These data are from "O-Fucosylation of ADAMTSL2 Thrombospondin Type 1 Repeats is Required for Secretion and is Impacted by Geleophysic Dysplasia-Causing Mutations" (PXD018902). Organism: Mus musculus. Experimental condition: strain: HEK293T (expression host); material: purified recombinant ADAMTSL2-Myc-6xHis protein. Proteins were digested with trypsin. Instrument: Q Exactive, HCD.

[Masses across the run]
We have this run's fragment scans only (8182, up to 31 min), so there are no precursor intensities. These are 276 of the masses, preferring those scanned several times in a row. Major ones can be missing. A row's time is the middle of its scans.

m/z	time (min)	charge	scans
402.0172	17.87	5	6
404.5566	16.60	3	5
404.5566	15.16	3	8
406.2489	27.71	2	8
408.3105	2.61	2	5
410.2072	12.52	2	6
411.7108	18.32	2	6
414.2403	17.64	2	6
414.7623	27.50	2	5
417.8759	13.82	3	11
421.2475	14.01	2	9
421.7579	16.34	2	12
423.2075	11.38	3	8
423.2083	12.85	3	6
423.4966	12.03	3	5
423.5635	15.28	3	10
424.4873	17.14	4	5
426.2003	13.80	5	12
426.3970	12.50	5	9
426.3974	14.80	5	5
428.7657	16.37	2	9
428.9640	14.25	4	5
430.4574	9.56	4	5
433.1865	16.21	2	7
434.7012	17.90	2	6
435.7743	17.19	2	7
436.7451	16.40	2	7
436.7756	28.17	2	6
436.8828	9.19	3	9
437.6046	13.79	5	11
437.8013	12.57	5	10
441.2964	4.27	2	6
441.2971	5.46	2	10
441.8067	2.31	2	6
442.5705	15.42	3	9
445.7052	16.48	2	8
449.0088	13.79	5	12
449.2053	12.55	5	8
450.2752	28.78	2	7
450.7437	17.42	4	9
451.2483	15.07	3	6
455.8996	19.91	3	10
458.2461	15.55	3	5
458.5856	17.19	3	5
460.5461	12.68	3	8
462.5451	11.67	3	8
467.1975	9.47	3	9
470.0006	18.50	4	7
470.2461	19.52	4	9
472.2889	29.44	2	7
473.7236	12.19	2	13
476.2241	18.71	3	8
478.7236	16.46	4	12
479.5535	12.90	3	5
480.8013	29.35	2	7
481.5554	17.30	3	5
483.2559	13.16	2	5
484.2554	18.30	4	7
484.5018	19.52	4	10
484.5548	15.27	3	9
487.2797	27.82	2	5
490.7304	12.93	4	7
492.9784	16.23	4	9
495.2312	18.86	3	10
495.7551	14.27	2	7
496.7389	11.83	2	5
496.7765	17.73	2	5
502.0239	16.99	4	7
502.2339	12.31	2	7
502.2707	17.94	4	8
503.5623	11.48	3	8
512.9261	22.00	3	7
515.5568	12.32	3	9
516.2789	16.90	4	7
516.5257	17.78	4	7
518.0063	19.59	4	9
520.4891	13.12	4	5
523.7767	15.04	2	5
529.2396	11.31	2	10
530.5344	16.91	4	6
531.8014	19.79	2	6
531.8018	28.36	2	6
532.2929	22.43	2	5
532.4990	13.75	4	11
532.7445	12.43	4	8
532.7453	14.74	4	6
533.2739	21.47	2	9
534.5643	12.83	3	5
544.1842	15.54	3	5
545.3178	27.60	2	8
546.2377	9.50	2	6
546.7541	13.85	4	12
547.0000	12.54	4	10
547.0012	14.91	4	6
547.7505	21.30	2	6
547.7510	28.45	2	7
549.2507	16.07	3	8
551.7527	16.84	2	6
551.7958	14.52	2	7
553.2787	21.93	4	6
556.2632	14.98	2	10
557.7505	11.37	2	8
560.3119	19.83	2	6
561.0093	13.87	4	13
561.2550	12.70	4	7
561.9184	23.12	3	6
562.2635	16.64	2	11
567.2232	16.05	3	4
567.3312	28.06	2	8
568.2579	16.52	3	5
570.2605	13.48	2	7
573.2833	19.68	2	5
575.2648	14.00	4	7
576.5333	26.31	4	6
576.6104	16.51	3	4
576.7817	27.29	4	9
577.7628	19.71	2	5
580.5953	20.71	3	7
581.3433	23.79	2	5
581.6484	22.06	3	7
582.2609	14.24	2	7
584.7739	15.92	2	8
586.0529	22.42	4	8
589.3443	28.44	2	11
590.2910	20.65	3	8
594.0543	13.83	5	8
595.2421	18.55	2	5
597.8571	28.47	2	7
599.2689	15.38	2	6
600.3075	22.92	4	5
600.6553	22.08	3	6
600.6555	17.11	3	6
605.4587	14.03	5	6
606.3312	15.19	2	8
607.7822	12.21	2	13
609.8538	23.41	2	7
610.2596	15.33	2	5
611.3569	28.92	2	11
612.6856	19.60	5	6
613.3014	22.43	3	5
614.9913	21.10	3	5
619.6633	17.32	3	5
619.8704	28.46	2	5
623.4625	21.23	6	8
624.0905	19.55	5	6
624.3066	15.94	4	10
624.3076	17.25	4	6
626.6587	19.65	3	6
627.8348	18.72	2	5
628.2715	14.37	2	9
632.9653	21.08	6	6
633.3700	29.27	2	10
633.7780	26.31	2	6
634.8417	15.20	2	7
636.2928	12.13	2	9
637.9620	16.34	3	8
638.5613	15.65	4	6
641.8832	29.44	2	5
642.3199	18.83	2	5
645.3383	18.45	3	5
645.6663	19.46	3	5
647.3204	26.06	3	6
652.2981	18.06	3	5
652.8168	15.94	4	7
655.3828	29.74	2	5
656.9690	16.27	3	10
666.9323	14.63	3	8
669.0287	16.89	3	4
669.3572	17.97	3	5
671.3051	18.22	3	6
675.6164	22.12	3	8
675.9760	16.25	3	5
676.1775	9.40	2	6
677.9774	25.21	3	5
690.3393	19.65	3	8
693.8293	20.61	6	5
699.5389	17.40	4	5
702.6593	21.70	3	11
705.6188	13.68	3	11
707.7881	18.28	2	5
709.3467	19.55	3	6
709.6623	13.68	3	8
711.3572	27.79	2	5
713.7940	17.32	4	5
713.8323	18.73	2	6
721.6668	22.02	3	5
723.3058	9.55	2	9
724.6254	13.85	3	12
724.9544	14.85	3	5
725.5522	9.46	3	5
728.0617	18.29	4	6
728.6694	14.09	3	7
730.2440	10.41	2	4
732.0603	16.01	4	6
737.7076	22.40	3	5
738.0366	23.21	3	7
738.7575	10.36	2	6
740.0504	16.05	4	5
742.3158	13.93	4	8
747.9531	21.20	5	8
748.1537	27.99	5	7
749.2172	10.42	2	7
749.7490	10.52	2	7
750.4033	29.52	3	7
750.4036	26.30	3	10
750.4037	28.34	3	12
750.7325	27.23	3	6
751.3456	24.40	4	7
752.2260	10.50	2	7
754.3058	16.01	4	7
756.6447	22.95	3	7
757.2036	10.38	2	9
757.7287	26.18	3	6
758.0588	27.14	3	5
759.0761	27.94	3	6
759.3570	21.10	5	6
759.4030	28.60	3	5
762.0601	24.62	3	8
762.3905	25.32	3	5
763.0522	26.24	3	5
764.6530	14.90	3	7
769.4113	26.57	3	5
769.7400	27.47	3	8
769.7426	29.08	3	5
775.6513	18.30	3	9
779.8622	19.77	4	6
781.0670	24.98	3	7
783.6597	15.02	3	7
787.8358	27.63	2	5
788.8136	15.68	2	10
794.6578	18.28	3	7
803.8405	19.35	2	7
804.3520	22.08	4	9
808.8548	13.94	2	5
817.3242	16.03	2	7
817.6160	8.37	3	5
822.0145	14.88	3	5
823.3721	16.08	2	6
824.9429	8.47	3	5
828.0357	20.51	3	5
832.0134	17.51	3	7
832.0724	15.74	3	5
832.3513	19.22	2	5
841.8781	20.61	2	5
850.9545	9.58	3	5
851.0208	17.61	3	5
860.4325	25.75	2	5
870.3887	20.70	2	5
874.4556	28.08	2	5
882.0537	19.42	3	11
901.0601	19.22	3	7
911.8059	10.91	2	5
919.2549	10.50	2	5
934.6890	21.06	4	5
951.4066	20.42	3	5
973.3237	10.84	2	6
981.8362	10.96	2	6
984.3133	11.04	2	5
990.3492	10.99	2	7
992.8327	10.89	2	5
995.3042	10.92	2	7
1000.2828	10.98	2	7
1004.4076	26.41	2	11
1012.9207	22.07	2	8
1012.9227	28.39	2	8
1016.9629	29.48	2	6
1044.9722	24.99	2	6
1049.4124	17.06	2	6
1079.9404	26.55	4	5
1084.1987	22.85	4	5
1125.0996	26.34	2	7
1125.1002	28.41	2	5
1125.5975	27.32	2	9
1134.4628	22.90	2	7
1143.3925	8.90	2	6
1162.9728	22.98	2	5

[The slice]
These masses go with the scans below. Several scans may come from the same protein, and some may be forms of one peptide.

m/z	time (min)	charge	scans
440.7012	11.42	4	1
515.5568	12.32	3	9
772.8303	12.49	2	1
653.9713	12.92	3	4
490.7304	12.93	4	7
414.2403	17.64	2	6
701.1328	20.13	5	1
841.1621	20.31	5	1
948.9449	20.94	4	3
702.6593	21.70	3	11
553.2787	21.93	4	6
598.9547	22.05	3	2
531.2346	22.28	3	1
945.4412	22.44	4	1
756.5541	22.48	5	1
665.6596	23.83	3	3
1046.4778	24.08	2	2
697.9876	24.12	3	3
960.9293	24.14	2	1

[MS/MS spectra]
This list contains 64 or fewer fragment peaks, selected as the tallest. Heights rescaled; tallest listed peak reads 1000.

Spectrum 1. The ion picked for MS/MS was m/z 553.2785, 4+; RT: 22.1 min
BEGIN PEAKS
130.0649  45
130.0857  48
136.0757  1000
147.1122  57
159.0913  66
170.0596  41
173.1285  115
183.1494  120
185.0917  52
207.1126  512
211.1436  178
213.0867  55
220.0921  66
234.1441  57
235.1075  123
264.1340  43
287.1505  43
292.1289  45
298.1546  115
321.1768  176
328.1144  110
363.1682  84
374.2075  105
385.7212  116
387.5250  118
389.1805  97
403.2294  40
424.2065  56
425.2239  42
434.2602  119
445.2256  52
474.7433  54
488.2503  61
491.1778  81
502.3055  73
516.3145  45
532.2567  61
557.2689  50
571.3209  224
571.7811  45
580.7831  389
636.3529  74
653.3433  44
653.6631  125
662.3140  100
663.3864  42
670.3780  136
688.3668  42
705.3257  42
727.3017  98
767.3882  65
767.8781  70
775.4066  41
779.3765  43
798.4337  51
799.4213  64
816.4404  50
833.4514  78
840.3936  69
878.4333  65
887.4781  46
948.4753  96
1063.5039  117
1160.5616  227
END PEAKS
Peak labels: y1 +K 147.1122, y2 +S 234.1441, y3 +S 321.1768, y4 +I 434.2602, y5 +H 571.3209, y7 +YV 833.4514, y8 +D 948.4753, y8^2 474.7433, y9 +D 1063.5039, y9^2 532.2567, y10 +P 1160.5616, y10^2 580.7831, y10^3 387.5250, y11^2 +Y 662.3140, y13^2 +PL 767.3882, b2 +AY 235.1075, b3 +Q 363.1682, b7 887.4781, y1-NH3 130.0857, y10-H2O^2 571.7811, a2 207.1126, PL-CO internal 183.1494, PD-CO internal 185.0917, PL internal 211.1436, PD internal 213.0867, YQ-CO internal 264.1340, YQ internal 292.1289, PDD internal 328.1144, PLY internal 374.2075, YPDD internal 491.1778, KPLY internal 502.3055, PDDYVH internal 727.3017, immonium Y 136.0757, immonium W 159.0913
Candidates, best first:
#1 AYQWKPLYPDDYVHISSK | 99%

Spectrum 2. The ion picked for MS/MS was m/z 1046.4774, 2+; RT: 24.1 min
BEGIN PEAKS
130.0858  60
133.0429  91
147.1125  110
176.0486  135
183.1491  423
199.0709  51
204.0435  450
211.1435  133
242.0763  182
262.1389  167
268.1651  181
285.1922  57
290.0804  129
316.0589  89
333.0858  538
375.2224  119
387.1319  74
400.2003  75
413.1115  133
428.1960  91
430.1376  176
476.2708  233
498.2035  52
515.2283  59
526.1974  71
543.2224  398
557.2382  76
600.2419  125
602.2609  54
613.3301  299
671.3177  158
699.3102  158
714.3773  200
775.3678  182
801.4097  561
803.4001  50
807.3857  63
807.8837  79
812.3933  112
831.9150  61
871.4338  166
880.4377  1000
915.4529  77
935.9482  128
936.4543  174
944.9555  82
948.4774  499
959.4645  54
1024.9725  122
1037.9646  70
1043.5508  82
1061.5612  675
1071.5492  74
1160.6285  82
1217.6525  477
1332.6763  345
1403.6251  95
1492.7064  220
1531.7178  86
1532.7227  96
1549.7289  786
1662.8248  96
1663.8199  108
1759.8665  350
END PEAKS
Peak labels: y1 +K 147.1125, y2 +D 262.1389, y3 +L 375.2224, y4 +T 476.2708, y5 +H 613.3301, y6 +T 714.3773, y7 +S 801.4097, y8 +F 948.4774, y9 +L 1061.5612, y10 +V 1160.6285, y11 +G 1217.6525, y12 +D 1332.6763, y13 +C[Carbamidomethyl] 1492.7064, y14 +G 1549.7289, y14^2 775.3678, y15 +I 1662.8248, y15^2 831.9150, y16 +P 1759.8665, y16^2 880.4377, y17^2 +E 944.9555, b1 +[Carbamyl]-C[Carbamidomethyl] 204.0435, b2 +E 333.0858, b3 +P 430.1376, b4 +I 543.2224, b5 +G 600.2419, y1-NH3 130.0858, y9-H2O 1043.5508, y14-H2O 1531.7178, y16-H2O^2 871.4338, y17-H2O^2 935.9482, a1 176.0486, a4 515.2283, p-NH3^2 1037.9646, PI-CO internal 183.1491, PI internal 211.1435, PIG internal 268.1651, PIGC[Carbamidomethyl] internal 428.1960, immonium C(cam) 133.0429, y17-H2O^2 13C 936.4543, y14-H2O 13C 1532.7227, y15 13C 1663.8199
Candidates, best first:
#1 [Carbamyl]-C[Carbamidomethyl]EPIGC[Carbamidomethyl]DGVLFSTHTLDK | 90%

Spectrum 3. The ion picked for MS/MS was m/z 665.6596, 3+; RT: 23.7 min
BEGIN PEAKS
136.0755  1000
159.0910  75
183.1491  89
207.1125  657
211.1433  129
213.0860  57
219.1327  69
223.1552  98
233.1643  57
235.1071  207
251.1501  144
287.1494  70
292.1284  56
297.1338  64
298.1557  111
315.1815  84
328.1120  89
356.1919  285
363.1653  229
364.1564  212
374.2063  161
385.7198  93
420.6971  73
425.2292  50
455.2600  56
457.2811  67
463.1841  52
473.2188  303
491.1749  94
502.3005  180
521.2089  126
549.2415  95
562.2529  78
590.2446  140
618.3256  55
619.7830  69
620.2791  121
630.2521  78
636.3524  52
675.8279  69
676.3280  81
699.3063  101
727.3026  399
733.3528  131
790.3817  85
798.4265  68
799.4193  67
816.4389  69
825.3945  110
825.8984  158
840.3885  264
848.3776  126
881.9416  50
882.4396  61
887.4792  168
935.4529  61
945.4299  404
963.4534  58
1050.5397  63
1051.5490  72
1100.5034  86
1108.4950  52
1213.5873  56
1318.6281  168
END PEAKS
Relative to scan 1, the neutral mass is about 215.13 Da lighter. Shared peaks include scan 1's b2, b3 and b7. Moved by the same mass: scan 1's y4 to 219.1327 (y2 here), y5 to 356.1919 (y3 here), y7 to 618.3256 (y5 here), y8 to 733.3528 (y6 here), y9 to 848.3776 (y7 here).
Peak labels: y2 +IS 219.1327, y3 +H 356.1919, y4 +V 455.2600, y5 +Y 618.3256, y6 +D 733.3528, y7 +D 848.3776, y8 +P 945.4299, y8^2 473.2188, y9 +Y 1108.4950, y11 +PL 1318.6281, b2 +AY 235.1071, b3 +Q 363.1653, b4 +W 549.2415, b7 +KPL 887.4792, b8 +Y 1050.5397, a2 207.1125, PL-CO internal 183.1491, PL internal 211.1433, PD internal 213.0860, HI-CO internal 223.1552, HI internal 251.1501, YQ internal 292.1284, WK internal 315.1815, PDD internal 328.1120, PLY internal 374.2063, YPDD internal 491.1749, KPLY internal 502.3005, PDDYV internal 590.2446, PDDYVH internal 727.3026, immonium Y 136.0755, immonium W 159.0910, b8 13C 1051.5490
Candidates, best first:
#1 AYQWKPLYPDDYVHIS | 99%

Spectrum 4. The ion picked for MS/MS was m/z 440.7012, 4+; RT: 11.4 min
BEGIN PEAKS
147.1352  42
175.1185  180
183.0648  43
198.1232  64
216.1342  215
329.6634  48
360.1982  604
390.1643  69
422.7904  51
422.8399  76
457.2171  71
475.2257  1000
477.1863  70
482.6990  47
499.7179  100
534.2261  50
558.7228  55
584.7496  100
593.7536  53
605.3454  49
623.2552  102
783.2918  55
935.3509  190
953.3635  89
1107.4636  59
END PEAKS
Peak labels: y1 +R 175.1185, y3 +GQ 360.1982, y4 +D 475.2257, b2 +SK 216.1342, b8^2 499.7179, b10^2 +ST 593.7536, y4-H2O 457.2171, y6-NH3^2 329.6634, b2-H2O 198.1232, b9-H2O^2 534.2261, b10-H2O^2 584.7496, PC[Carbamidomethyl]DLHC[Carbamidomethyl] internal 783.2918
Candidates, best first:
#1 SKPC[Carbamidomethyl]DLHC[Carbamidomethyl]STVDGQR | 90%

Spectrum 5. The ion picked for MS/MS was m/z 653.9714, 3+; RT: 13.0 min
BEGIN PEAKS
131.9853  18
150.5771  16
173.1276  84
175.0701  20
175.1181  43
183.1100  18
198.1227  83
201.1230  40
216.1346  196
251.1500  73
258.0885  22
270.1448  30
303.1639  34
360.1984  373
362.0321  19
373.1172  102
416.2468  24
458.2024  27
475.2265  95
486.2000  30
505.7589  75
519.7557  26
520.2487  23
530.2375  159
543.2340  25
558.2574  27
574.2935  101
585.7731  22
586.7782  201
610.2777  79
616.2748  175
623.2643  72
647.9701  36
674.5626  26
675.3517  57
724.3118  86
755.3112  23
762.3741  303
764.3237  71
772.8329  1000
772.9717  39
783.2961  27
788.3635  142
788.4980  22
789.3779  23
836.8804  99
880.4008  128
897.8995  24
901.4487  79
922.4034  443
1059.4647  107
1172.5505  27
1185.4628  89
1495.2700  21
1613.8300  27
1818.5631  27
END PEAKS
Compared with scan 4, the neutral mass is about 200.12 Da heavier. Recurring here: that scan's y1, y3 and y4. Shifted by that mass: scan 4's b2 to 416.2468 (b4 here).
Peak labels: y1 +R 175.1181, y3 +GQ 360.1984, y4 +D 475.2265, y5 +V 574.2935, y6 +T 675.3517, y7 +S 762.3741, y8 +C[Carbamidomethyl] 922.4034, y9 +H 1059.4647, y9^2 530.2375, y10 +L 1172.5505, y10^2 586.7782, y12^2 +C[Carbamidomethyl]D 724.3118, y13^2 +P 772.8329, y14^2 +K 836.8804, y14^3 558.2574, y15^2 +S 880.4008, y16^3 +S 616.2748, b2 +IS 201.1230, b4 +SK 416.2468, b7 +PC[Carbamidomethyl]D 788.3635, b8 +L 901.4487, b9^2 +H 519.7557, y4-NH3 458.2024, y13-NH3^2 764.3237, b2-H2O 183.1100, b3-H2O 270.1448, a2 173.1276, p-H2O^3 647.9701, SS internal 175.0701, SK-H2O internal 198.1227, SK internal 216.1346, LH internal 251.1500, PC[Carbamidomethyl] internal 258.0885, SSK internal 303.1639, PC[Carbamidomethyl]D internal 373.1172, PC[Carbamidomethyl]DL internal 486.2000, PC[Carbamidomethyl]DLH internal 623.2643, PC[Carbamidomethyl]DLHC[Carbamidomethyl] internal 783.2961
Candidates, best first:
#1 ISSKPC[Carbamidomethyl]DLHC[Carbamidomethyl]STVDGQR | 99%

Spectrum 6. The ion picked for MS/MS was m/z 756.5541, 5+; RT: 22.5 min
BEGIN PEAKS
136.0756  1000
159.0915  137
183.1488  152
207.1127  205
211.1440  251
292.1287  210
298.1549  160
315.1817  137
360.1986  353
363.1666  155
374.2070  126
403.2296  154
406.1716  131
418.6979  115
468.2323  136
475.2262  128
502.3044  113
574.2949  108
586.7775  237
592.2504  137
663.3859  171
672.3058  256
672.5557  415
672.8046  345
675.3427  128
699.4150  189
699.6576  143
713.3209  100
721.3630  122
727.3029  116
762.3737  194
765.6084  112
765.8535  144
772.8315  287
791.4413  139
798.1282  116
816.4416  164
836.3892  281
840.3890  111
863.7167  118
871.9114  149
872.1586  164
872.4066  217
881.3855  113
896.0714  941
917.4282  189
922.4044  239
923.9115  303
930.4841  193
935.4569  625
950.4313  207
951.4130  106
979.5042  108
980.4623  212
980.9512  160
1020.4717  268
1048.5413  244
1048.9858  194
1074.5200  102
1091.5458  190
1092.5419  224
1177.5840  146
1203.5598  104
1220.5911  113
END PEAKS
Against scan 5, this peptide measures about 1818.84 Da heavier. Shared peaks include that scan's y3, y4, y5, y6, y7, y8, y10^2 and y13^2.
Peak labels: y3 +GQR 360.1986, y4 +D 475.2262, y5 +V 574.2949, y6 +T 675.3427, y7 +S 762.3737, y8 +C[Carbamidomethyl] 922.4044, y10^2 +LH 586.7775, y13^2 +PC[Carbamidomethyl]D 772.8315, y16^2 +SSK 923.9115, y17^2 +I 980.4623, y18^2 +H 1048.9858, y18^3 699.6576, y22^3 863.7167, y23^3 +P 896.0714, y24^3 +Y 950.4313, y26^3 +PL 1020.4717, b3 +[Carbamyl]-AYQ 406.1716, b4 +W 592.2504, b7 +KPL 930.4841, PL-CO internal 183.1488, PL internal 211.1440, YQ internal 292.1287, WK internal 315.1817, PLY internal 374.2070, KPLY internal 502.3044, PDDYVH internal 727.3029, immonium Y 136.0756, immonium W 159.0915
Candidates, best first:
#1 [Carbamyl]-AYQWKPLYPDDYVHISSKPC[Carbamidomethyl]DLHC[Carbamidomethyl]STVDGQR | 85%
#2 another sequence or form | 15%

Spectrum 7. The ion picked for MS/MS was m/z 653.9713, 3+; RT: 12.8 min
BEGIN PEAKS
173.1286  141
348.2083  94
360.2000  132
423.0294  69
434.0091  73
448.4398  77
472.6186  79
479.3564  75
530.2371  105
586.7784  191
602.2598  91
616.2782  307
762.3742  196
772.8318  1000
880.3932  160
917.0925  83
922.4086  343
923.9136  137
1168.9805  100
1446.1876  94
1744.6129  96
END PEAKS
Same precursor as scan 5 and at about the same time. The peaks in common include scan 5's y3, y7, y8, y9^2, y10^2, y13^2, y15^2 and y16^3.
Peak labels: y3 +GQR 360.2000, y7 762.3742, y8 +C[Carbamidomethyl] 922.4086, y9^2 +H 530.2371, y10^2 +L 586.7784, y13^2 +PC[Carbamidomethyl]D 772.8318, y15^2 +SK 880.3932, y16^2 +S 923.9136, y16^3 616.2782, a2 173.1286
Candidates, best first:
#1 ISSKPC[Carbamidomethyl]DLHC[Carbamidomethyl]STVDGQR | 99%

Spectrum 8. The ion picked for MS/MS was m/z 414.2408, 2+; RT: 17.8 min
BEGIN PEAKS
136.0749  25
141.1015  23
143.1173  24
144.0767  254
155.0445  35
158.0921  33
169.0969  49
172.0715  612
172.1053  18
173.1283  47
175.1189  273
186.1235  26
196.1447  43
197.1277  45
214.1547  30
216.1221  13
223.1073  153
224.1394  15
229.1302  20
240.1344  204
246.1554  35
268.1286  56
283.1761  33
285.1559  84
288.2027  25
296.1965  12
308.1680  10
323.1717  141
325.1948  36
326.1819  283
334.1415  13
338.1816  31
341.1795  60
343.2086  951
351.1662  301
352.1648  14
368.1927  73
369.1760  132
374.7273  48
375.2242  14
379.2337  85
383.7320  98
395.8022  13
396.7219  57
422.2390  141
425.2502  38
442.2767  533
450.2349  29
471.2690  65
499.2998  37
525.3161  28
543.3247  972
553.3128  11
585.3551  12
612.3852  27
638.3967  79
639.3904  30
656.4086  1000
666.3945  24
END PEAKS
Peak labels: y1 +R 175.1189, y2 +A 246.1554, y3 +P 343.2086, y4 +V 442.2767, y5 +T 543.3247, y6 +L 656.4086, b1 +[Carbamyl]-Q 172.0715, b2 +L 285.1559, y1-NH3 158.0921, y2-NH3 229.1302, y3-NH3 326.1819, y4-NH3 425.2502, y5-H2O 525.3161, y6-H2O 638.3967, b2-NH3 268.1286, b3-H2O 368.1927, b3-NH3 369.1760, a1 144.0767, PA-CO internal 141.1015, PA internal 169.0969, VP internal 197.1277
Candidates, best first:
#1 [Carbamyl]-QLTVPAR | 85%
#2 another sequence or form | 15%

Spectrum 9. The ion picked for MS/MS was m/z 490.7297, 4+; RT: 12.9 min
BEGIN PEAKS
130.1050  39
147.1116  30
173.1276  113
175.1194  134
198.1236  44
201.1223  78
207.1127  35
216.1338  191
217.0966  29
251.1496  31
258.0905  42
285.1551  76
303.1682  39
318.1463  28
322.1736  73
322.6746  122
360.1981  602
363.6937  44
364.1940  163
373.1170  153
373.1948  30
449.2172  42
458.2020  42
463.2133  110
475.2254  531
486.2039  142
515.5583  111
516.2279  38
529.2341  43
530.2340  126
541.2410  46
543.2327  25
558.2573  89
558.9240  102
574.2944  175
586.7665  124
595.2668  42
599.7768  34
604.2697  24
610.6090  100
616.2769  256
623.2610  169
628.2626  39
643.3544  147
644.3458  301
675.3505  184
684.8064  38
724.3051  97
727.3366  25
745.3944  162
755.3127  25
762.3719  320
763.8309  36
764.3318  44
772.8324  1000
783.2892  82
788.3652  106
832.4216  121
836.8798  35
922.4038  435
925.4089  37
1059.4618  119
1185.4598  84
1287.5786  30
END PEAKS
The same neutral mass as scan 7, at another charge and at about the same time. Shared peaks include scan 7's y3, y7, y8, y9^2, y13^2 and y16^3.
Peak labels: y1 +R 175.1194, y3 +GQ 360.1981, y4 +D 475.2254, y5 +V 574.2944, y6 +T 675.3505, y7 +S 762.3719, y8 +C[Carbamidomethyl] 922.4038, y9 +H 1059.4618, y9^2 530.2340, y11 +DL 1287.5786, y12^2 +C[Carbamidomethyl] 724.3051, y13^2 +P 772.8324, y13^3 515.5583, y14^2 +K 836.8798, y14^3 558.2573, y16^3 +SS 616.2769, b2 +IS 201.1223, b7 788.3652, b10^2 +LHC[Carbamidomethyl] 599.7768, y4-NH3 458.2020, y13-H2O^2 763.8309, b12-H2O^2 684.8064, a2 173.1276, SK-H2O internal 198.1236, SK internal 216.1338, LH internal 251.1496, PC[Carbamidomethyl] internal 258.0905, SSK-H2O internal 285.1551, SSK internal 303.1682, PC[Carbamidomethyl]D internal 373.1170, PC[Carbamidomethyl]DL internal 486.2039, PC[Carbamidomethyl]DLH internal 623.2610, PC[Carbamidomethyl]DLHC[Carbamidomethyl] internal 783.2892, y13-H2O^2 13C 764.3318
Candidates, best first:
#1 ISSKPC[Carbamidomethyl]DLHC[Carbamidomethyl]STVDGQR | 99%

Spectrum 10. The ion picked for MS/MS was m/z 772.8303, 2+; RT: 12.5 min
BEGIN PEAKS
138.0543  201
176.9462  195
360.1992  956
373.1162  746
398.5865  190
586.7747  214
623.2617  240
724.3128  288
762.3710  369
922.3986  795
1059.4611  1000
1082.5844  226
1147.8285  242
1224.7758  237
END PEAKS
Compared with scan 9, the neutral mass is about 415.24 Da lighter. The peaks in common include that scan's y3, y7, y8, y9 and y12^2. Shifted by that mass: that scan's b7 to 373.1162 (b3 here).
Peak labels: y3 +GQR 360.1992, y7 762.3710, y8 +C[Carbamidomethyl] 922.3986, y9 +H 1059.4611, y10^2 +L 586.7747, y12^2 +C[Carbamidomethyl]D 724.3128, b3 +PC[Carbamidomethyl]D 373.1162, b5 +LH 623.2617
Candidates, best first:
#1 PC[Carbamidomethyl]DLHC[Carbamidomethyl]STVDGQR | 99%

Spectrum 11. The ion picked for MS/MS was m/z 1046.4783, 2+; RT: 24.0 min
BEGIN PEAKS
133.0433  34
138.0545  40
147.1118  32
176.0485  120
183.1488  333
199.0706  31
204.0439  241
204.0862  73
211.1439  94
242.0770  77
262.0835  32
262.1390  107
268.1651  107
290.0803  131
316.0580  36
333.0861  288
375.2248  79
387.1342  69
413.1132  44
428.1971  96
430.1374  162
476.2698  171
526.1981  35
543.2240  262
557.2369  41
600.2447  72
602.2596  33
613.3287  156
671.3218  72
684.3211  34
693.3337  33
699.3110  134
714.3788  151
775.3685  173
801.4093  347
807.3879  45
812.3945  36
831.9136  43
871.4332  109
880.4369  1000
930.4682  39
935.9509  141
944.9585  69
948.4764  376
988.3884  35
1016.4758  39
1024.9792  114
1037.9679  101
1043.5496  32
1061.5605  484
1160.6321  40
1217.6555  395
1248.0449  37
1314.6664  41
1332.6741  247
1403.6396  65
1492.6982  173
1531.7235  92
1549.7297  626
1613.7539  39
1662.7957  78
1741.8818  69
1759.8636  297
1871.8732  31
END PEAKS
Same precursor as scan 2 and at about the same time. Recurring here: that scan's y13, y14, y14^2, y15, y15^2, y16, y16^2 and y17^2.
Peak labels: y1 +K 147.1118, y2 +D 262.1390, y3 +L 375.2248, y4 +T 476.2698, y5 +H 613.3287, y6 +T 714.3788, y7 +S 801.4093, y8 +F 948.4764, y9 +L 1061.5605, y10 +V 1160.6321, y11 +G 1217.6555, y12 +D 1332.6741, y13 +C[Carbamidomethyl] 1492.6982, y14 +G 1549.7297, y14^2 775.3685, y15 +I 1662.7957, y15^2 831.9136, y16 +P 1759.8636, y16^2 880.4369, y17^2 +E 944.9585, b1 +[Carbamyl]-C[Carbamidomethyl] 204.0439, b2 +E 333.0861, b3 +P 430.1374, b4 +I 543.2240, b5 +G 600.2447, y8-H2O 930.4682, y9-H2O 1043.5496, y12-H2O 1314.6664, y14-H2O 1531.7235, y16-H2O^2 871.4332, y17-NH3 1871.8732, y17-H2O^2 935.9509, a1 176.0485, p-NH3^2 1037.9679, PI-CO internal 183.1488, PI internal 211.1439, PIG internal 268.1651, PIGC[Carbamidomethyl] internal 428.1971, immonium C(cam) 133.0433
Candidates, best first:
#1 [Carbamyl]-C[Carbamidomethyl]EPIGC[Carbamidomethyl]DGVLFSTHTLDK | 90%

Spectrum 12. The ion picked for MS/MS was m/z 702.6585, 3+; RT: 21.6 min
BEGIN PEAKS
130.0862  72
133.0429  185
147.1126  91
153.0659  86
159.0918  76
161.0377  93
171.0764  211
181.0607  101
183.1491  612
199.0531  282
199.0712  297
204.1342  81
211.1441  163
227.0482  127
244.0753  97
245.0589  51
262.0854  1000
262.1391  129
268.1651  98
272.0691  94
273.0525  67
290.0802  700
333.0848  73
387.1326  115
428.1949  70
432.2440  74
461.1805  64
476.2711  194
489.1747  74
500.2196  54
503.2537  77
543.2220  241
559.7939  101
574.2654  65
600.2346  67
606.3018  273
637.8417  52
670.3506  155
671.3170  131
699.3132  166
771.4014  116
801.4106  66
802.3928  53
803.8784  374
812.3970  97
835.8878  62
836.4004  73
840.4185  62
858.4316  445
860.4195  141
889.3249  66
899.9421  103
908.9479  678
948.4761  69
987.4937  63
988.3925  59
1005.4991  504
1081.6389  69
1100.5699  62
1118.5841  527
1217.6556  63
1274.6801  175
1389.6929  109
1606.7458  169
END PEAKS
Relative to scan 11, this peptide measures about 14.01 Da heavier. Recurring here: that scan's y1, y2 and y4.
Peak labels: y1 +K 147.1126, y2 +D 262.1391, y4 +TL 476.2711, y5 +H[Carbamidomethyl] 670.3506, y6 +T 771.4014, y7 +S 858.4316, y8 +F 1005.4991, y8^2 503.2537, y9 +L 1118.5841, y9^2 559.7939, y10 +V 1217.6556, y11 +G 1274.6801, y11^2 637.8417, y12 +D 1389.6929, y14 +GC[Carbamidomethyl] 1606.7458, y14^2 803.8784, y15^2 +I 860.4195, y16^2 +P 908.9479, y16^3 606.3018, b2 +C[Carbamidomethyl]E 290.0802, b3 +P 387.1326, b4 +I 500.2196, b8 889.3249, b9 +V 988.3925, y1-NH3 130.0862, y7-H2O 840.4185, y8-H2O 987.4937, y9-H2O 1100.5699, y16-H2O^2 899.9421, b2-H2O 272.0691, a1 133.0429, a2 262.0854, PI-CO internal 183.1491, PI internal 211.1441, PIG internal 268.1651, GC[Carbamidomethyl]D internal 333.0848, PIGC[Carbamidomethyl] internal 428.1949, PIGC[Carbamidomethyl]D internal 543.2220
Candidates, best first:
#1 C[Carbamidomethyl]EPIGC[Carbamidomethyl]DGVLFSTH[Carbamidomethyl]TLDK | 75%
#2 another sequence or form | 25%

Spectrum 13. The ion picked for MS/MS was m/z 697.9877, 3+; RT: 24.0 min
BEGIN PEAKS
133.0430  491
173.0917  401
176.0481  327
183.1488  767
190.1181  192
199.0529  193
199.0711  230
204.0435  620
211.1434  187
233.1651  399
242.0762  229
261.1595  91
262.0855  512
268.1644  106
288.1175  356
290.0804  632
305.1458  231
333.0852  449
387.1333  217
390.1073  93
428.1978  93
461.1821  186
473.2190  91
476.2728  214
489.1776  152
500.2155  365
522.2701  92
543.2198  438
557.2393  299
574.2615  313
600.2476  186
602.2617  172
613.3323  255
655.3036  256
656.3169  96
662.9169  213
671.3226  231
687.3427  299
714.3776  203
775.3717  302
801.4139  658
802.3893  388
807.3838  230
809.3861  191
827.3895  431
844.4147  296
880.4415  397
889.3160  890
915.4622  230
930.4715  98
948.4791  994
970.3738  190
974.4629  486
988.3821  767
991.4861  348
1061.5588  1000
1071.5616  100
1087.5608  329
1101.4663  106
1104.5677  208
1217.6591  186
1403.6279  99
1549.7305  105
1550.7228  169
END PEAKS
Same neutral mass as scan 11, in a different charge state and at about the same time. The peaks in common include scan 11's y6, y7, y8, y9, y11, y14, y14^2 and y16^2.
Peak labels: y4 476.2728, y5 +H 613.3323, y6 +T 714.3776, y7 +S 801.4139, y8 +F 948.4791, y9 +L 1061.5588, y11 +GV 1217.6591, y14 +GC[Carbamidomethyl]D 1549.7305, y14^2 775.3717, y16^2 +PI 880.4415, b1 +[Carbamyl]-C[Carbamidomethyl] 204.0435, b2 +E 333.0852, b4 +PI 543.2198, b5 +G 600.2476, y8-H2O 930.4715, a1 176.0481, PIG internal 268.1644, GC[Carbamidomethyl]DG internal 390.1073, PIGC[Carbamidomethyl] internal 428.1978, immonium C(cam) 133.0430, y14 13C 1550.7228
Candidates, best first:
#1 [Carbamyl]-C[Carbamidomethyl]EPIGC[Carbamidomethyl]DGVLFSTHTLDK | 90%

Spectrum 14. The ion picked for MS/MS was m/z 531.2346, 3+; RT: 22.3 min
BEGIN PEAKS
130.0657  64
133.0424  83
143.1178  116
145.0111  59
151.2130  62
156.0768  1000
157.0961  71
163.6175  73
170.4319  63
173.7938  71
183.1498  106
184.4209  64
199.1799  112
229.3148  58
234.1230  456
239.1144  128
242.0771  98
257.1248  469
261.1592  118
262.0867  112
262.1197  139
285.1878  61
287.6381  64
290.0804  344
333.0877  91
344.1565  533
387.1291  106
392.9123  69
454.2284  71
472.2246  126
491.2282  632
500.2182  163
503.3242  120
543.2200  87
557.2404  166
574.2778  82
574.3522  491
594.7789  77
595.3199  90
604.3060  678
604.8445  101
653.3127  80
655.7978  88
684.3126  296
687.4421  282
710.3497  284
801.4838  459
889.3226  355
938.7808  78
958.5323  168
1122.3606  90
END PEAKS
Peak labels: y1 +H 156.0768, y2 +T 257.1248, y3 +S 344.1565, y4 +F 491.2282, y5 +L 604.3060, b2 +C[Carbamidomethyl]E 290.0804, b3 +P 387.1291, b4 +I 500.2182, b5 +G 557.2404, b8 +C[Carbamidomethyl]DG 889.3226, y2-H2O 239.1144, a1 133.0424, a2 262.0867, a4 472.2246, GV internal 157.0961, LF internal 261.1592, GC[Carbamidomethyl]D internal 333.0877, PIGC[Carbamidomethyl]D internal 543.2200
Candidates, best first:
#1 C[Carbamidomethyl]EPIGC[Carbamidomethyl]DGVLFSTH | 99%

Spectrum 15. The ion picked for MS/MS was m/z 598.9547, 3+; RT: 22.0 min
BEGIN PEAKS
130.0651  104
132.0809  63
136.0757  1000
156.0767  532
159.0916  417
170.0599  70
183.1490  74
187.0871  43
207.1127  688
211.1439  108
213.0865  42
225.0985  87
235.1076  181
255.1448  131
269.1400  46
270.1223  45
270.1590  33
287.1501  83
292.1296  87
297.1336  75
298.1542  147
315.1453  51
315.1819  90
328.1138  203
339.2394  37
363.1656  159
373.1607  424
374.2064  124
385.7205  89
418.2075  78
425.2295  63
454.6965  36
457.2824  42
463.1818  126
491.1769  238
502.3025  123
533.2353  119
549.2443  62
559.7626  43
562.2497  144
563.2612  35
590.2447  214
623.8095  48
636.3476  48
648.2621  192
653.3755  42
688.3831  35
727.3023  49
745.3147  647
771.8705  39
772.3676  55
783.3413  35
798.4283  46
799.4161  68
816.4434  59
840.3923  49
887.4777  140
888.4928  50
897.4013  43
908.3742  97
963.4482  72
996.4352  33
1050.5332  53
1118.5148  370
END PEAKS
Relative to scan 3, this peptide measures about 200.11 Da lighter. The peaks in common include that scan's b2, b3, b4, b7 and b8. Moved by the same mass: that scan's y3 to 156.0767 (y1 here), y4 to 255.1448 (y2 here), y5 to 418.2075 (y3 here), y6 to 533.2353 (y4 here), y7 to 648.2621 (y5 here).
Peak labels: y1 +H 156.0767, y2 +V 255.1448, y3 +Y 418.2075, y4 +D 533.2353, y5 +D 648.2621, y6 +P 745.3147, y6^2 373.1607, y7 +Y 908.3742, y7^2 454.6965, y9 +PL 1118.5148, y9^2 559.7626, y10^2 +K 623.8095, b2 +AY 235.1076, b3 +Q 363.1656, b4 +W 549.2443, b7 +KPL 887.4777, b8 +Y 1050.5332, y6-H2O 727.3023, y12-H2O^2 771.8705, y12-NH3^2 772.3676, a2 207.1127, PL-CO internal 183.1490, PL internal 211.1439, PD internal 213.0865, QW-CO internal 287.1501, YQ internal 292.1296, QW internal 315.1453, WK internal 315.1819, PDD internal 328.1138, KPL internal 339.2394, PLY internal 374.2064, YPDD internal 491.1769, KPLY internal 502.3025, PDDYV internal 590.2447, immonium Y 136.0757, immonium W 159.0916
Candidates, best first:
#1 AYQWKPLYPDDYVH | 99%

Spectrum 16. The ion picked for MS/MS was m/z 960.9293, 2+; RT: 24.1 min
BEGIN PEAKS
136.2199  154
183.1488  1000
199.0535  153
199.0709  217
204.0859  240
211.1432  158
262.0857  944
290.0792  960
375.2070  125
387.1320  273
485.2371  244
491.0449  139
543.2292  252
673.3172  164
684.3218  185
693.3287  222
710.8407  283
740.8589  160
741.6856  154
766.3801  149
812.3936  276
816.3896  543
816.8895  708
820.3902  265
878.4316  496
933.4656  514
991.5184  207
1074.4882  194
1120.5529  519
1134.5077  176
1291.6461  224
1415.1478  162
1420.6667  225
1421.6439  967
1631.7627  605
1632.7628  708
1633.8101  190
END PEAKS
Compared with scan 14, the neutral mass is about 329.16 Da heavier. The peaks in common include scan 14's b2 and b3. Moved by the same mass: that scan's y1 to 485.2371 (y4 here), y3 to 673.3172 (y6 here), y4 to 820.3902 (y7 here), y5 to 933.4656 (y8 here).
Peak labels: y4 485.2371, y6 +ST 673.3172, y7 +F 820.3902, y8 +L 933.4656, y13 1421.6439, y15 +PI 1631.7627, y15^2 816.3896, b2 +C[Carbamidomethyl]E 290.0792, b3 +P 387.1320, a2 262.0857, PI-CO internal 183.1488, PI internal 211.1432, y15^2 13C 816.8895, y15 13C 1632.7628
Candidates, best first:
#1 C[Carbamidomethyl]EPIGC[Carbamidomethyl]DGVLFSTHTLD | 90%

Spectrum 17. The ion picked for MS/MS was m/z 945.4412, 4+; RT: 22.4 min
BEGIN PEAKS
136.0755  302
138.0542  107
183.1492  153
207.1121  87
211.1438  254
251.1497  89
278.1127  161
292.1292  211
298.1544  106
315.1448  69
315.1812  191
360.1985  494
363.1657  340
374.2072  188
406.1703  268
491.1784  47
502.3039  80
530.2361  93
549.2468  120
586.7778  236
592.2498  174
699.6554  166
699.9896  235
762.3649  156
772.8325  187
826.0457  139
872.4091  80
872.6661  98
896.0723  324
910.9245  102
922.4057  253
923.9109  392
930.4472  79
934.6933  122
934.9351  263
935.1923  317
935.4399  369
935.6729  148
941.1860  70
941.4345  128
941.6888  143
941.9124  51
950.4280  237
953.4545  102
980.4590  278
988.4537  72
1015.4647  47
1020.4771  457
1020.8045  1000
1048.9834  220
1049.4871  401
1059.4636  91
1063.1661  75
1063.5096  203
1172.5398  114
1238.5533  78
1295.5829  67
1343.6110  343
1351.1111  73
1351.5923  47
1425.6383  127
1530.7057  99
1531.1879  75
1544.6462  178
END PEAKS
The same neutral mass as scan 6, at another charge and at about the same time. Recurring here: scan 6's y13^2, y16^2, y17^2, y18^2, y18^3, y23^3, y24^3 and y26^3.
Peak labels: y3 +GQR 360.1985, y7 762.3649, y8 +C[Carbamidomethyl] 922.4057, y9 +H 1059.4636, y9^2 530.2361, y10 +L 1172.5398, y10^2 586.7778, y13 +PC[Carbamidomethyl]D 1544.6462, y13^2 772.8325, y16^2 +SSK 923.9109, y17^2 +I 980.4590, y18^2 +H 1048.9834, y18^3 699.6554, y23^2 1343.6110, y23^3 896.0723, y24^3 +Y 950.4280, y26^3 +PL 1020.4771, y27^3 +K 1063.1661, b2 +[Carbamyl]-AY 278.1127, b3 +Q 406.1703, b4 +W 592.2498, b21-NH3^2 1295.5829, p-NH3^4 941.1860, PL-CO internal 183.1492, PL internal 211.1438, HI internal 251.1497, YQ internal 292.1292, QW internal 315.1448, WK internal 315.1812, PLY internal 374.2072, YPDD internal 491.1784, KPLY internal 502.3039, immonium Y 136.0755, y18^3 13C 699.9896, p-NH3^4 13C 941.4345, p-NH3^4 13C2 941.6888, y26^3 13C 1020.8045, y18^2 13C 1049.4871, y27^3 13C 1063.5096
Candidates, best first:
#1 [Carbamyl]-AYQWKPLYPDDYVHISSKPC[Carbamidomethyl]DLHC[Carbamidomethyl]STVDGQR | 85%
#2 another sequence or form | 15%

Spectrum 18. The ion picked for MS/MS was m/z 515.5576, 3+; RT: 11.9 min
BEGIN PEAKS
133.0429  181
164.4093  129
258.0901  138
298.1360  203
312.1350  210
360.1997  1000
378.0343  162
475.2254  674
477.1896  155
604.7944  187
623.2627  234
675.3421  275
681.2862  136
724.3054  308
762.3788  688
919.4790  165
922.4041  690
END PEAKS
Same neutral mass as scan 10, in a different charge state. Recurring here: that scan's b5, y3, y7, y8 and y12^2.
Peak labels: y3 +GQR 360.1997, y4 +D 475.2254, y6 +TV 675.3421, y7 +S 762.3788, y8 +C[Carbamidomethyl] 922.4041, y12^2 724.3054, b2 +PC[Carbamidomethyl] 258.0901, b5 +DLH 623.2627, b5^2 312.1350, b8-H2O^2 477.1896, immonium C(cam) 133.0429
Candidates, best first:
#1 PC[Carbamidomethyl]DLHC[Carbamidomethyl]STVDGQR | 99%

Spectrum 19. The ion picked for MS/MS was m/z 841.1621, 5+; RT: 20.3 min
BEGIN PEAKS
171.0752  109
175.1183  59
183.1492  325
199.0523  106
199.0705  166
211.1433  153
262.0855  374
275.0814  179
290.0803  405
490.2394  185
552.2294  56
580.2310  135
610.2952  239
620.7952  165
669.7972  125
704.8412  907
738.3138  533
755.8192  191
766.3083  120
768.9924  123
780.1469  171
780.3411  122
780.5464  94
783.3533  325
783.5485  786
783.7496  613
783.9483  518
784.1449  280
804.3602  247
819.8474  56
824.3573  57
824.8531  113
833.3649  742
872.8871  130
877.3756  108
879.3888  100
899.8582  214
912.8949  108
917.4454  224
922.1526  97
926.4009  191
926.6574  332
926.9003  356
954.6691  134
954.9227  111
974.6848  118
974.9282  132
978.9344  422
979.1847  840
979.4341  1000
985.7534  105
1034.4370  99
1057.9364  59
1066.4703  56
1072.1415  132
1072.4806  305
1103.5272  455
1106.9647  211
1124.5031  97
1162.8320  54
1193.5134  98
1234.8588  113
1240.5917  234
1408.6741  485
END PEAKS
Peak labels: no assignments
Candidates, best first: unassigned

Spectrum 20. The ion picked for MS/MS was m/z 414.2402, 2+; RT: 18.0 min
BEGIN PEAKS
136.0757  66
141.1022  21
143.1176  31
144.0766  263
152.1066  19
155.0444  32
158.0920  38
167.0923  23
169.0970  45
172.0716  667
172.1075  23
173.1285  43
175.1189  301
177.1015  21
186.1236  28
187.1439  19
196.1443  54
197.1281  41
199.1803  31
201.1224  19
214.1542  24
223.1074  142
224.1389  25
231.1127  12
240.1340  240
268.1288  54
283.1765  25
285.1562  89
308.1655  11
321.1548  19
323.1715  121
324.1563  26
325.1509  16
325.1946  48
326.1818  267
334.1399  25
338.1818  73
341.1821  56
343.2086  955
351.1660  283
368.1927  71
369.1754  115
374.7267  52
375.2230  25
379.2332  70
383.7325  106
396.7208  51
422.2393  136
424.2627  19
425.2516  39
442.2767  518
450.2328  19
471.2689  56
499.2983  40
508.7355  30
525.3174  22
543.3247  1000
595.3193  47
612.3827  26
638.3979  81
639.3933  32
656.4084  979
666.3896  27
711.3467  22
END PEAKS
Same precursor as scan 8 and at about the same time. Recurring here: that scan's b1, b2, y1, y3, y4, y5 and y6.
Peak labels: y1 +R 175.1189, y3 +PA 343.2086, y4 +V 442.2767, y5 +T 543.3247, y6 +L 656.4084, b1 +[Carbamyl]-Q 172.0716, b2 +L 285.1562, y1-NH3 158.0920, y3-NH3 326.1818, y4-NH3 425.2516, y5-H2O 525.3174, y6-H2O 638.3979, b2-NH3 268.1288, b3-H2O 368.1927, b3-NH3 369.1754, a1 144.0766, PA-CO internal 141.1022, PA internal 169.0970, TV-CO internal 173.1285, VP internal 197.1281, TV internal 201.1224
Candidates, best first:
#1 [Carbamyl]-QLTVPAR | 85%
#2 another sequence or form | 15%

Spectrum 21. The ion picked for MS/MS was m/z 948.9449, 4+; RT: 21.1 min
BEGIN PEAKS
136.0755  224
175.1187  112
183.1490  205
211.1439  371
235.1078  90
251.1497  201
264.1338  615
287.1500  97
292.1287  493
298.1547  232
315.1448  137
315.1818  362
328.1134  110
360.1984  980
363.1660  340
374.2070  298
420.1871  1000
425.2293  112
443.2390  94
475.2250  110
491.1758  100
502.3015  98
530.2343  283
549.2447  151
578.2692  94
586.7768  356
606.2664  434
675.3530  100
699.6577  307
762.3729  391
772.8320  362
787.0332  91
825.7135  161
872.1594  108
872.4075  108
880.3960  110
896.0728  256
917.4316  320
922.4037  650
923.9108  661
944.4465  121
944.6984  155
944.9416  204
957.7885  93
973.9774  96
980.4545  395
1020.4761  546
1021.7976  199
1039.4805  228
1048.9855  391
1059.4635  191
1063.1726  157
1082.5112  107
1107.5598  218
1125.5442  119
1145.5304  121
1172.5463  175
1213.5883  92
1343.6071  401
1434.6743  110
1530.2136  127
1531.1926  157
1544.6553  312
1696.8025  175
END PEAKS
Relative to scan 17, this peptide measures about 14.01 Da heavier. The peaks in common include scan 17's y16^2, y17^2, y18^2, y18^3, y23^2, y23^3, y26^3 and y27^3. Moved by the same mass: scan 17's b2 to 292.1287, b3 to 420.1871, b4 to 606.2664.
Peak labels: y1 +R 175.1187, y3 +GQ 360.1984, y4 +D 475.2250, y7 +STV 762.3729, y8 +C[Carbamidomethyl] 922.4037, y9 +H 1059.4635, y9^2 530.2343, y10 +L 1172.5463, y10^2 586.7768, y13 +PC[Carbamidomethyl]D 1544.6553, y13^2 772.8320, y15^2 +SK 880.3960, y16^2 +S 923.9108, y17^2 +I 980.4545, y18^2 +H 1048.9855, y18^3 699.6577, y20^3 +YV 787.0332, y23^2 +PDD 1343.6071, y23^3 896.0728, y26^2 +PLY 1530.2136, y26^3 1020.4761, y27^3 +K 1063.1726, b2 +[Carbamidomethyl]-AY 292.1287, b3 +Q 420.1871, b4 +W 606.2664, b8 1107.5598, b11 +PDD 1434.6743, b13 +YV 1696.8025, b14^2 +H 917.4316, b15^2 +I 973.9774, b23^3 957.7885, y10-NH3^2 578.2692, a2 264.1338, p-H2O^4 944.4465, PL-CO internal 183.1490, PL internal 211.1439, HI internal 251.1497, QW-CO internal 287.1500, QW internal 315.1448, WK internal 315.1818, PDD internal 328.1134, PLY internal 374.2070, QWK internal 443.2390, YPDD internal 491.1758, KPLY internal 502.3015, immonium Y 136.0755, p-H2O^4 13C 944.6984, p-H2O^4 13C2 944.9416
Candidates, best first:
#1 [Carbamidomethyl]-AYQWKPLYPDDYVHISSKPC[Carbamidomethyl]DLHC[Carbamidomethyl]STVDGQR | 70%
#2 another sequence or form | 30%

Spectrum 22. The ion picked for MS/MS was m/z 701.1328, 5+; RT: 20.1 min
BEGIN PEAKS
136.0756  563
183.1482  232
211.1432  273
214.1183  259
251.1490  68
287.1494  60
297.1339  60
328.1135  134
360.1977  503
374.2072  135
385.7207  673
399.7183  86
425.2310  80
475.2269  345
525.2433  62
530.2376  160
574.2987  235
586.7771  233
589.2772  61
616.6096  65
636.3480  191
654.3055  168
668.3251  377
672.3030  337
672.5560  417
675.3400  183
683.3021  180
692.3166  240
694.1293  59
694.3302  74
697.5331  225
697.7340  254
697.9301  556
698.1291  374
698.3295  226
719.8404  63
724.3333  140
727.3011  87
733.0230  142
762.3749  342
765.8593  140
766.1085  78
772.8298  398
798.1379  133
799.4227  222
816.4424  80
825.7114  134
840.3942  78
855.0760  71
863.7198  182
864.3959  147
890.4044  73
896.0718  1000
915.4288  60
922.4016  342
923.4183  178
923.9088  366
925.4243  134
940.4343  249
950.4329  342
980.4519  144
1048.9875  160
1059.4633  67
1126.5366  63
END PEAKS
Relative to scan 5, the neutral mass is about 1541.74 Da heavier. Shared peaks include that scan's y5, y6, y7, y8, y9, y9^2, y10^2 and y13^2.
Peak labels: y3 +GQR 360.1977, y4 +D 475.2269, y5 +V 574.2987, y6 +T 675.3400, y7 +S 762.3749, y8 +C[Carbamidomethyl] 922.4016, y9 +H 1059.4633, y9^2 530.2376, y10^2 +L 586.7771, y13^2 +PC[Carbamidomethyl]D 772.8298, y16^2 +SSK 923.9088, y17^2 +I 980.4519, y18^2 +H 1048.9875, y22^3 863.7198, y23^3 +P 896.0718, y24^3 +Y 950.4329, b6 816.4424, b15^2 915.4288, b2-H2O 297.1339, b3-H2O 425.2310, b5-NH3 636.3480, b6-NH3 799.4227, b6-H2O^2 399.7183, b9-NH3 1126.5366, b11-H2O^2 694.3302, a2 287.1494, p-H2O^5 697.5331, p-NH3^5 697.7340, PL-CO internal 183.1482, PL internal 211.1432, HI internal 251.1490, PDD internal 328.1135, PLY internal 374.2072, PDDYVH internal 727.3011, immonium Y 136.0756, p-NH3^5 13C 697.9301, p-NH3^5 13C2 698.1291, p-NH3^5 13C3 698.3295
Candidates, best first:
#1 QWKPLYPDDYVHISSKPC[Carbamidomethyl]DLHC[Carbamidomethyl]STVDGQR | 99%

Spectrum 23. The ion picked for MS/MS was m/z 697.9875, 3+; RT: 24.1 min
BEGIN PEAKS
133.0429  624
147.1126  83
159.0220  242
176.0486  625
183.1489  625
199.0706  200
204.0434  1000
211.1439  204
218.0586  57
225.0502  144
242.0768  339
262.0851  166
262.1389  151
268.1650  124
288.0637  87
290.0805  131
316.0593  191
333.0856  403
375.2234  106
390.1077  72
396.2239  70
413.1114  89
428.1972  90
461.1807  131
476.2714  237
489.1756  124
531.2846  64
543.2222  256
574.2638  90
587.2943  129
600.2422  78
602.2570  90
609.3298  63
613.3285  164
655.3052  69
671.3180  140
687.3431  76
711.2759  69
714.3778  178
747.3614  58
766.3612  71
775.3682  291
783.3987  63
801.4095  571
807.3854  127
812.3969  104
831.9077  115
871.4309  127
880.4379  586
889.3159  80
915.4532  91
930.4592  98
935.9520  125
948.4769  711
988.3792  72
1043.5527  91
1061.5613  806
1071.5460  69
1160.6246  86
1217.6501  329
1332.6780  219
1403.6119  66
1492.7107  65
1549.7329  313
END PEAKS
The same neutral mass as scan 2, in a different charge state and at about the same time. Recurring here: scan 2's y10, y11, y12, y13, y14, y14^2, y15^2 and y16^2.
Peak labels: y1 +K 147.1126, y2 +D 262.1389, y3 +L 375.2234, y4 +T 476.2714, y5 +H 613.3285, y6 +T 714.3778, y7 +S 801.4095, y8 +F 948.4769, y9 +L 1061.5613, y9^2 531.2846, y10 +V 1160.6246, y11 +G 1217.6501, y11^2 609.3298, y12 +D 1332.6780, y13 +C[Carbamidomethyl] 1492.7107, y14 +G 1549.7329, y14^2 775.3682, y15^2 +I 831.9077, y16^2 +P 880.4379, y16^3 587.2943, b1 +[Carbamyl]-C[Carbamidomethyl] 204.0434, b2 +E 333.0856, b4 +PI 543.2222, b5 +G 600.2422, y7-H2O 783.3987, y8-H2O 930.4592, y9-H2O 1043.5527, y14-H2O^2 766.3612, y16-H2O^2 871.4309, y17-H2O^2 935.9520, a1 176.0486, PI-CO internal 183.1489, PI internal 211.1439, GC[Carbamidomethyl] internal 218.0586, PIG internal 268.1650, GC[Carbamidomethyl]DG internal 390.1077, PIGC[Carbamidomethyl] internal 428.1972, immonium C(cam) 133.0429
Candidates, best first:
#1 [Carbamyl]-C[Carbamidomethyl]EPIGC[Carbamidomethyl]DGVLFSTHTLDK | 90%

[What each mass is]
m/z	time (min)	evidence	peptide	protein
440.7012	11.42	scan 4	SKPC[Carbamidomethyl]DLHC[Carbamidomethyl]STVDGQR	Adamtsl2
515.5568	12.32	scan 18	PC[Carbamidomethyl]DLHC[Carbamidomethyl]STVDGQR	Adamtsl2
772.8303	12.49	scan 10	PC[Carbamidomethyl]DLHC[Carbamidomethyl]STVDGQR	Adamtsl2
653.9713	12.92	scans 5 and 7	ISSKPC[Carbamidomethyl]DLHC[Carbamidomethyl]STVDGQR	Adamtsl2
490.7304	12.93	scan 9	ISSKPC[Carbamidomethyl]DLHC[Carbamidomethyl]STVDGQR	Adamtsl2
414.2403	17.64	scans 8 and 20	[Carbamyl]-QLTVPAR	Adamtsl2
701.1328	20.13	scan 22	QWKPLYPDDYVHISSKPC[Carbamidomethyl]DLHC[Carbamidomethyl]STVDGQR	Adamtsl2
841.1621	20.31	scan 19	unlabelled	-
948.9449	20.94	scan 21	[Carbamidomethyl]-AYQWKPLYPDDYVHISSKPC[Carbamidomethyl]DLHC[Carbamidomethyl]STVDGQR (uncertain)	Adamtsl2, if the peptide is right
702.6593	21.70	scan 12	C[Carbamidomethyl]EPIGC[Carbamidomethyl]DGVLFSTH[Carbamidomethyl]TLDK (uncertain)	Adamtsl2, if the peptide is right
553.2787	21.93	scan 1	AYQWKPLYPDDYVHISSK	Adamtsl2
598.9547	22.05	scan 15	AYQWKPLYPDDYVH	Adamtsl2
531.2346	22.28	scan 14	C[Carbamidomethyl]EPIGC[Carbamidomethyl]DGVLFSTH	Adamtsl2
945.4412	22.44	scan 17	[Carbamyl]-AYQWKPLYPDDYVHISSKPC[Carbamidomethyl]DLHC[Carbamidomethyl]STVDGQR	Adamtsl2
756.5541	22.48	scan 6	[Carbamyl]-AYQWKPLYPDDYVHISSKPC[Carbamidomethyl]DLHC[Carbamidomethyl]STVDGQR	Adamtsl2
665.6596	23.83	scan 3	AYQWKPLYPDDYVHIS	Adamtsl2
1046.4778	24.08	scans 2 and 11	[Carbamyl]-C[Carbamidomethyl]EPIGC[Carbamidomethyl]DGVLFSTHTLDK	Adamtsl2
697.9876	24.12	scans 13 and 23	[Carbamyl]-C[Carbamidomethyl]EPIGC[Carbamidomethyl]DGVLFSTHTLDK	Adamtsl2
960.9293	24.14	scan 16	C[Carbamidomethyl]EPIGC[Carbamidomethyl]DGVLFSTHTLD	Adamtsl2

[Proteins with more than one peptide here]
- Scans 1, 2, 3, 4, 5, 6, 7, 8, 9, 10, 11, 13, 14, 15, 16, 17, 18, 20, 22 and 23: 12 peptides of ADAMTS-like protein 2 (Adamtsl2, Q7TSK7). These scans cover residues 129-166 and 185-202 of its 957 residues. Scans 12 and 21 may belong here too.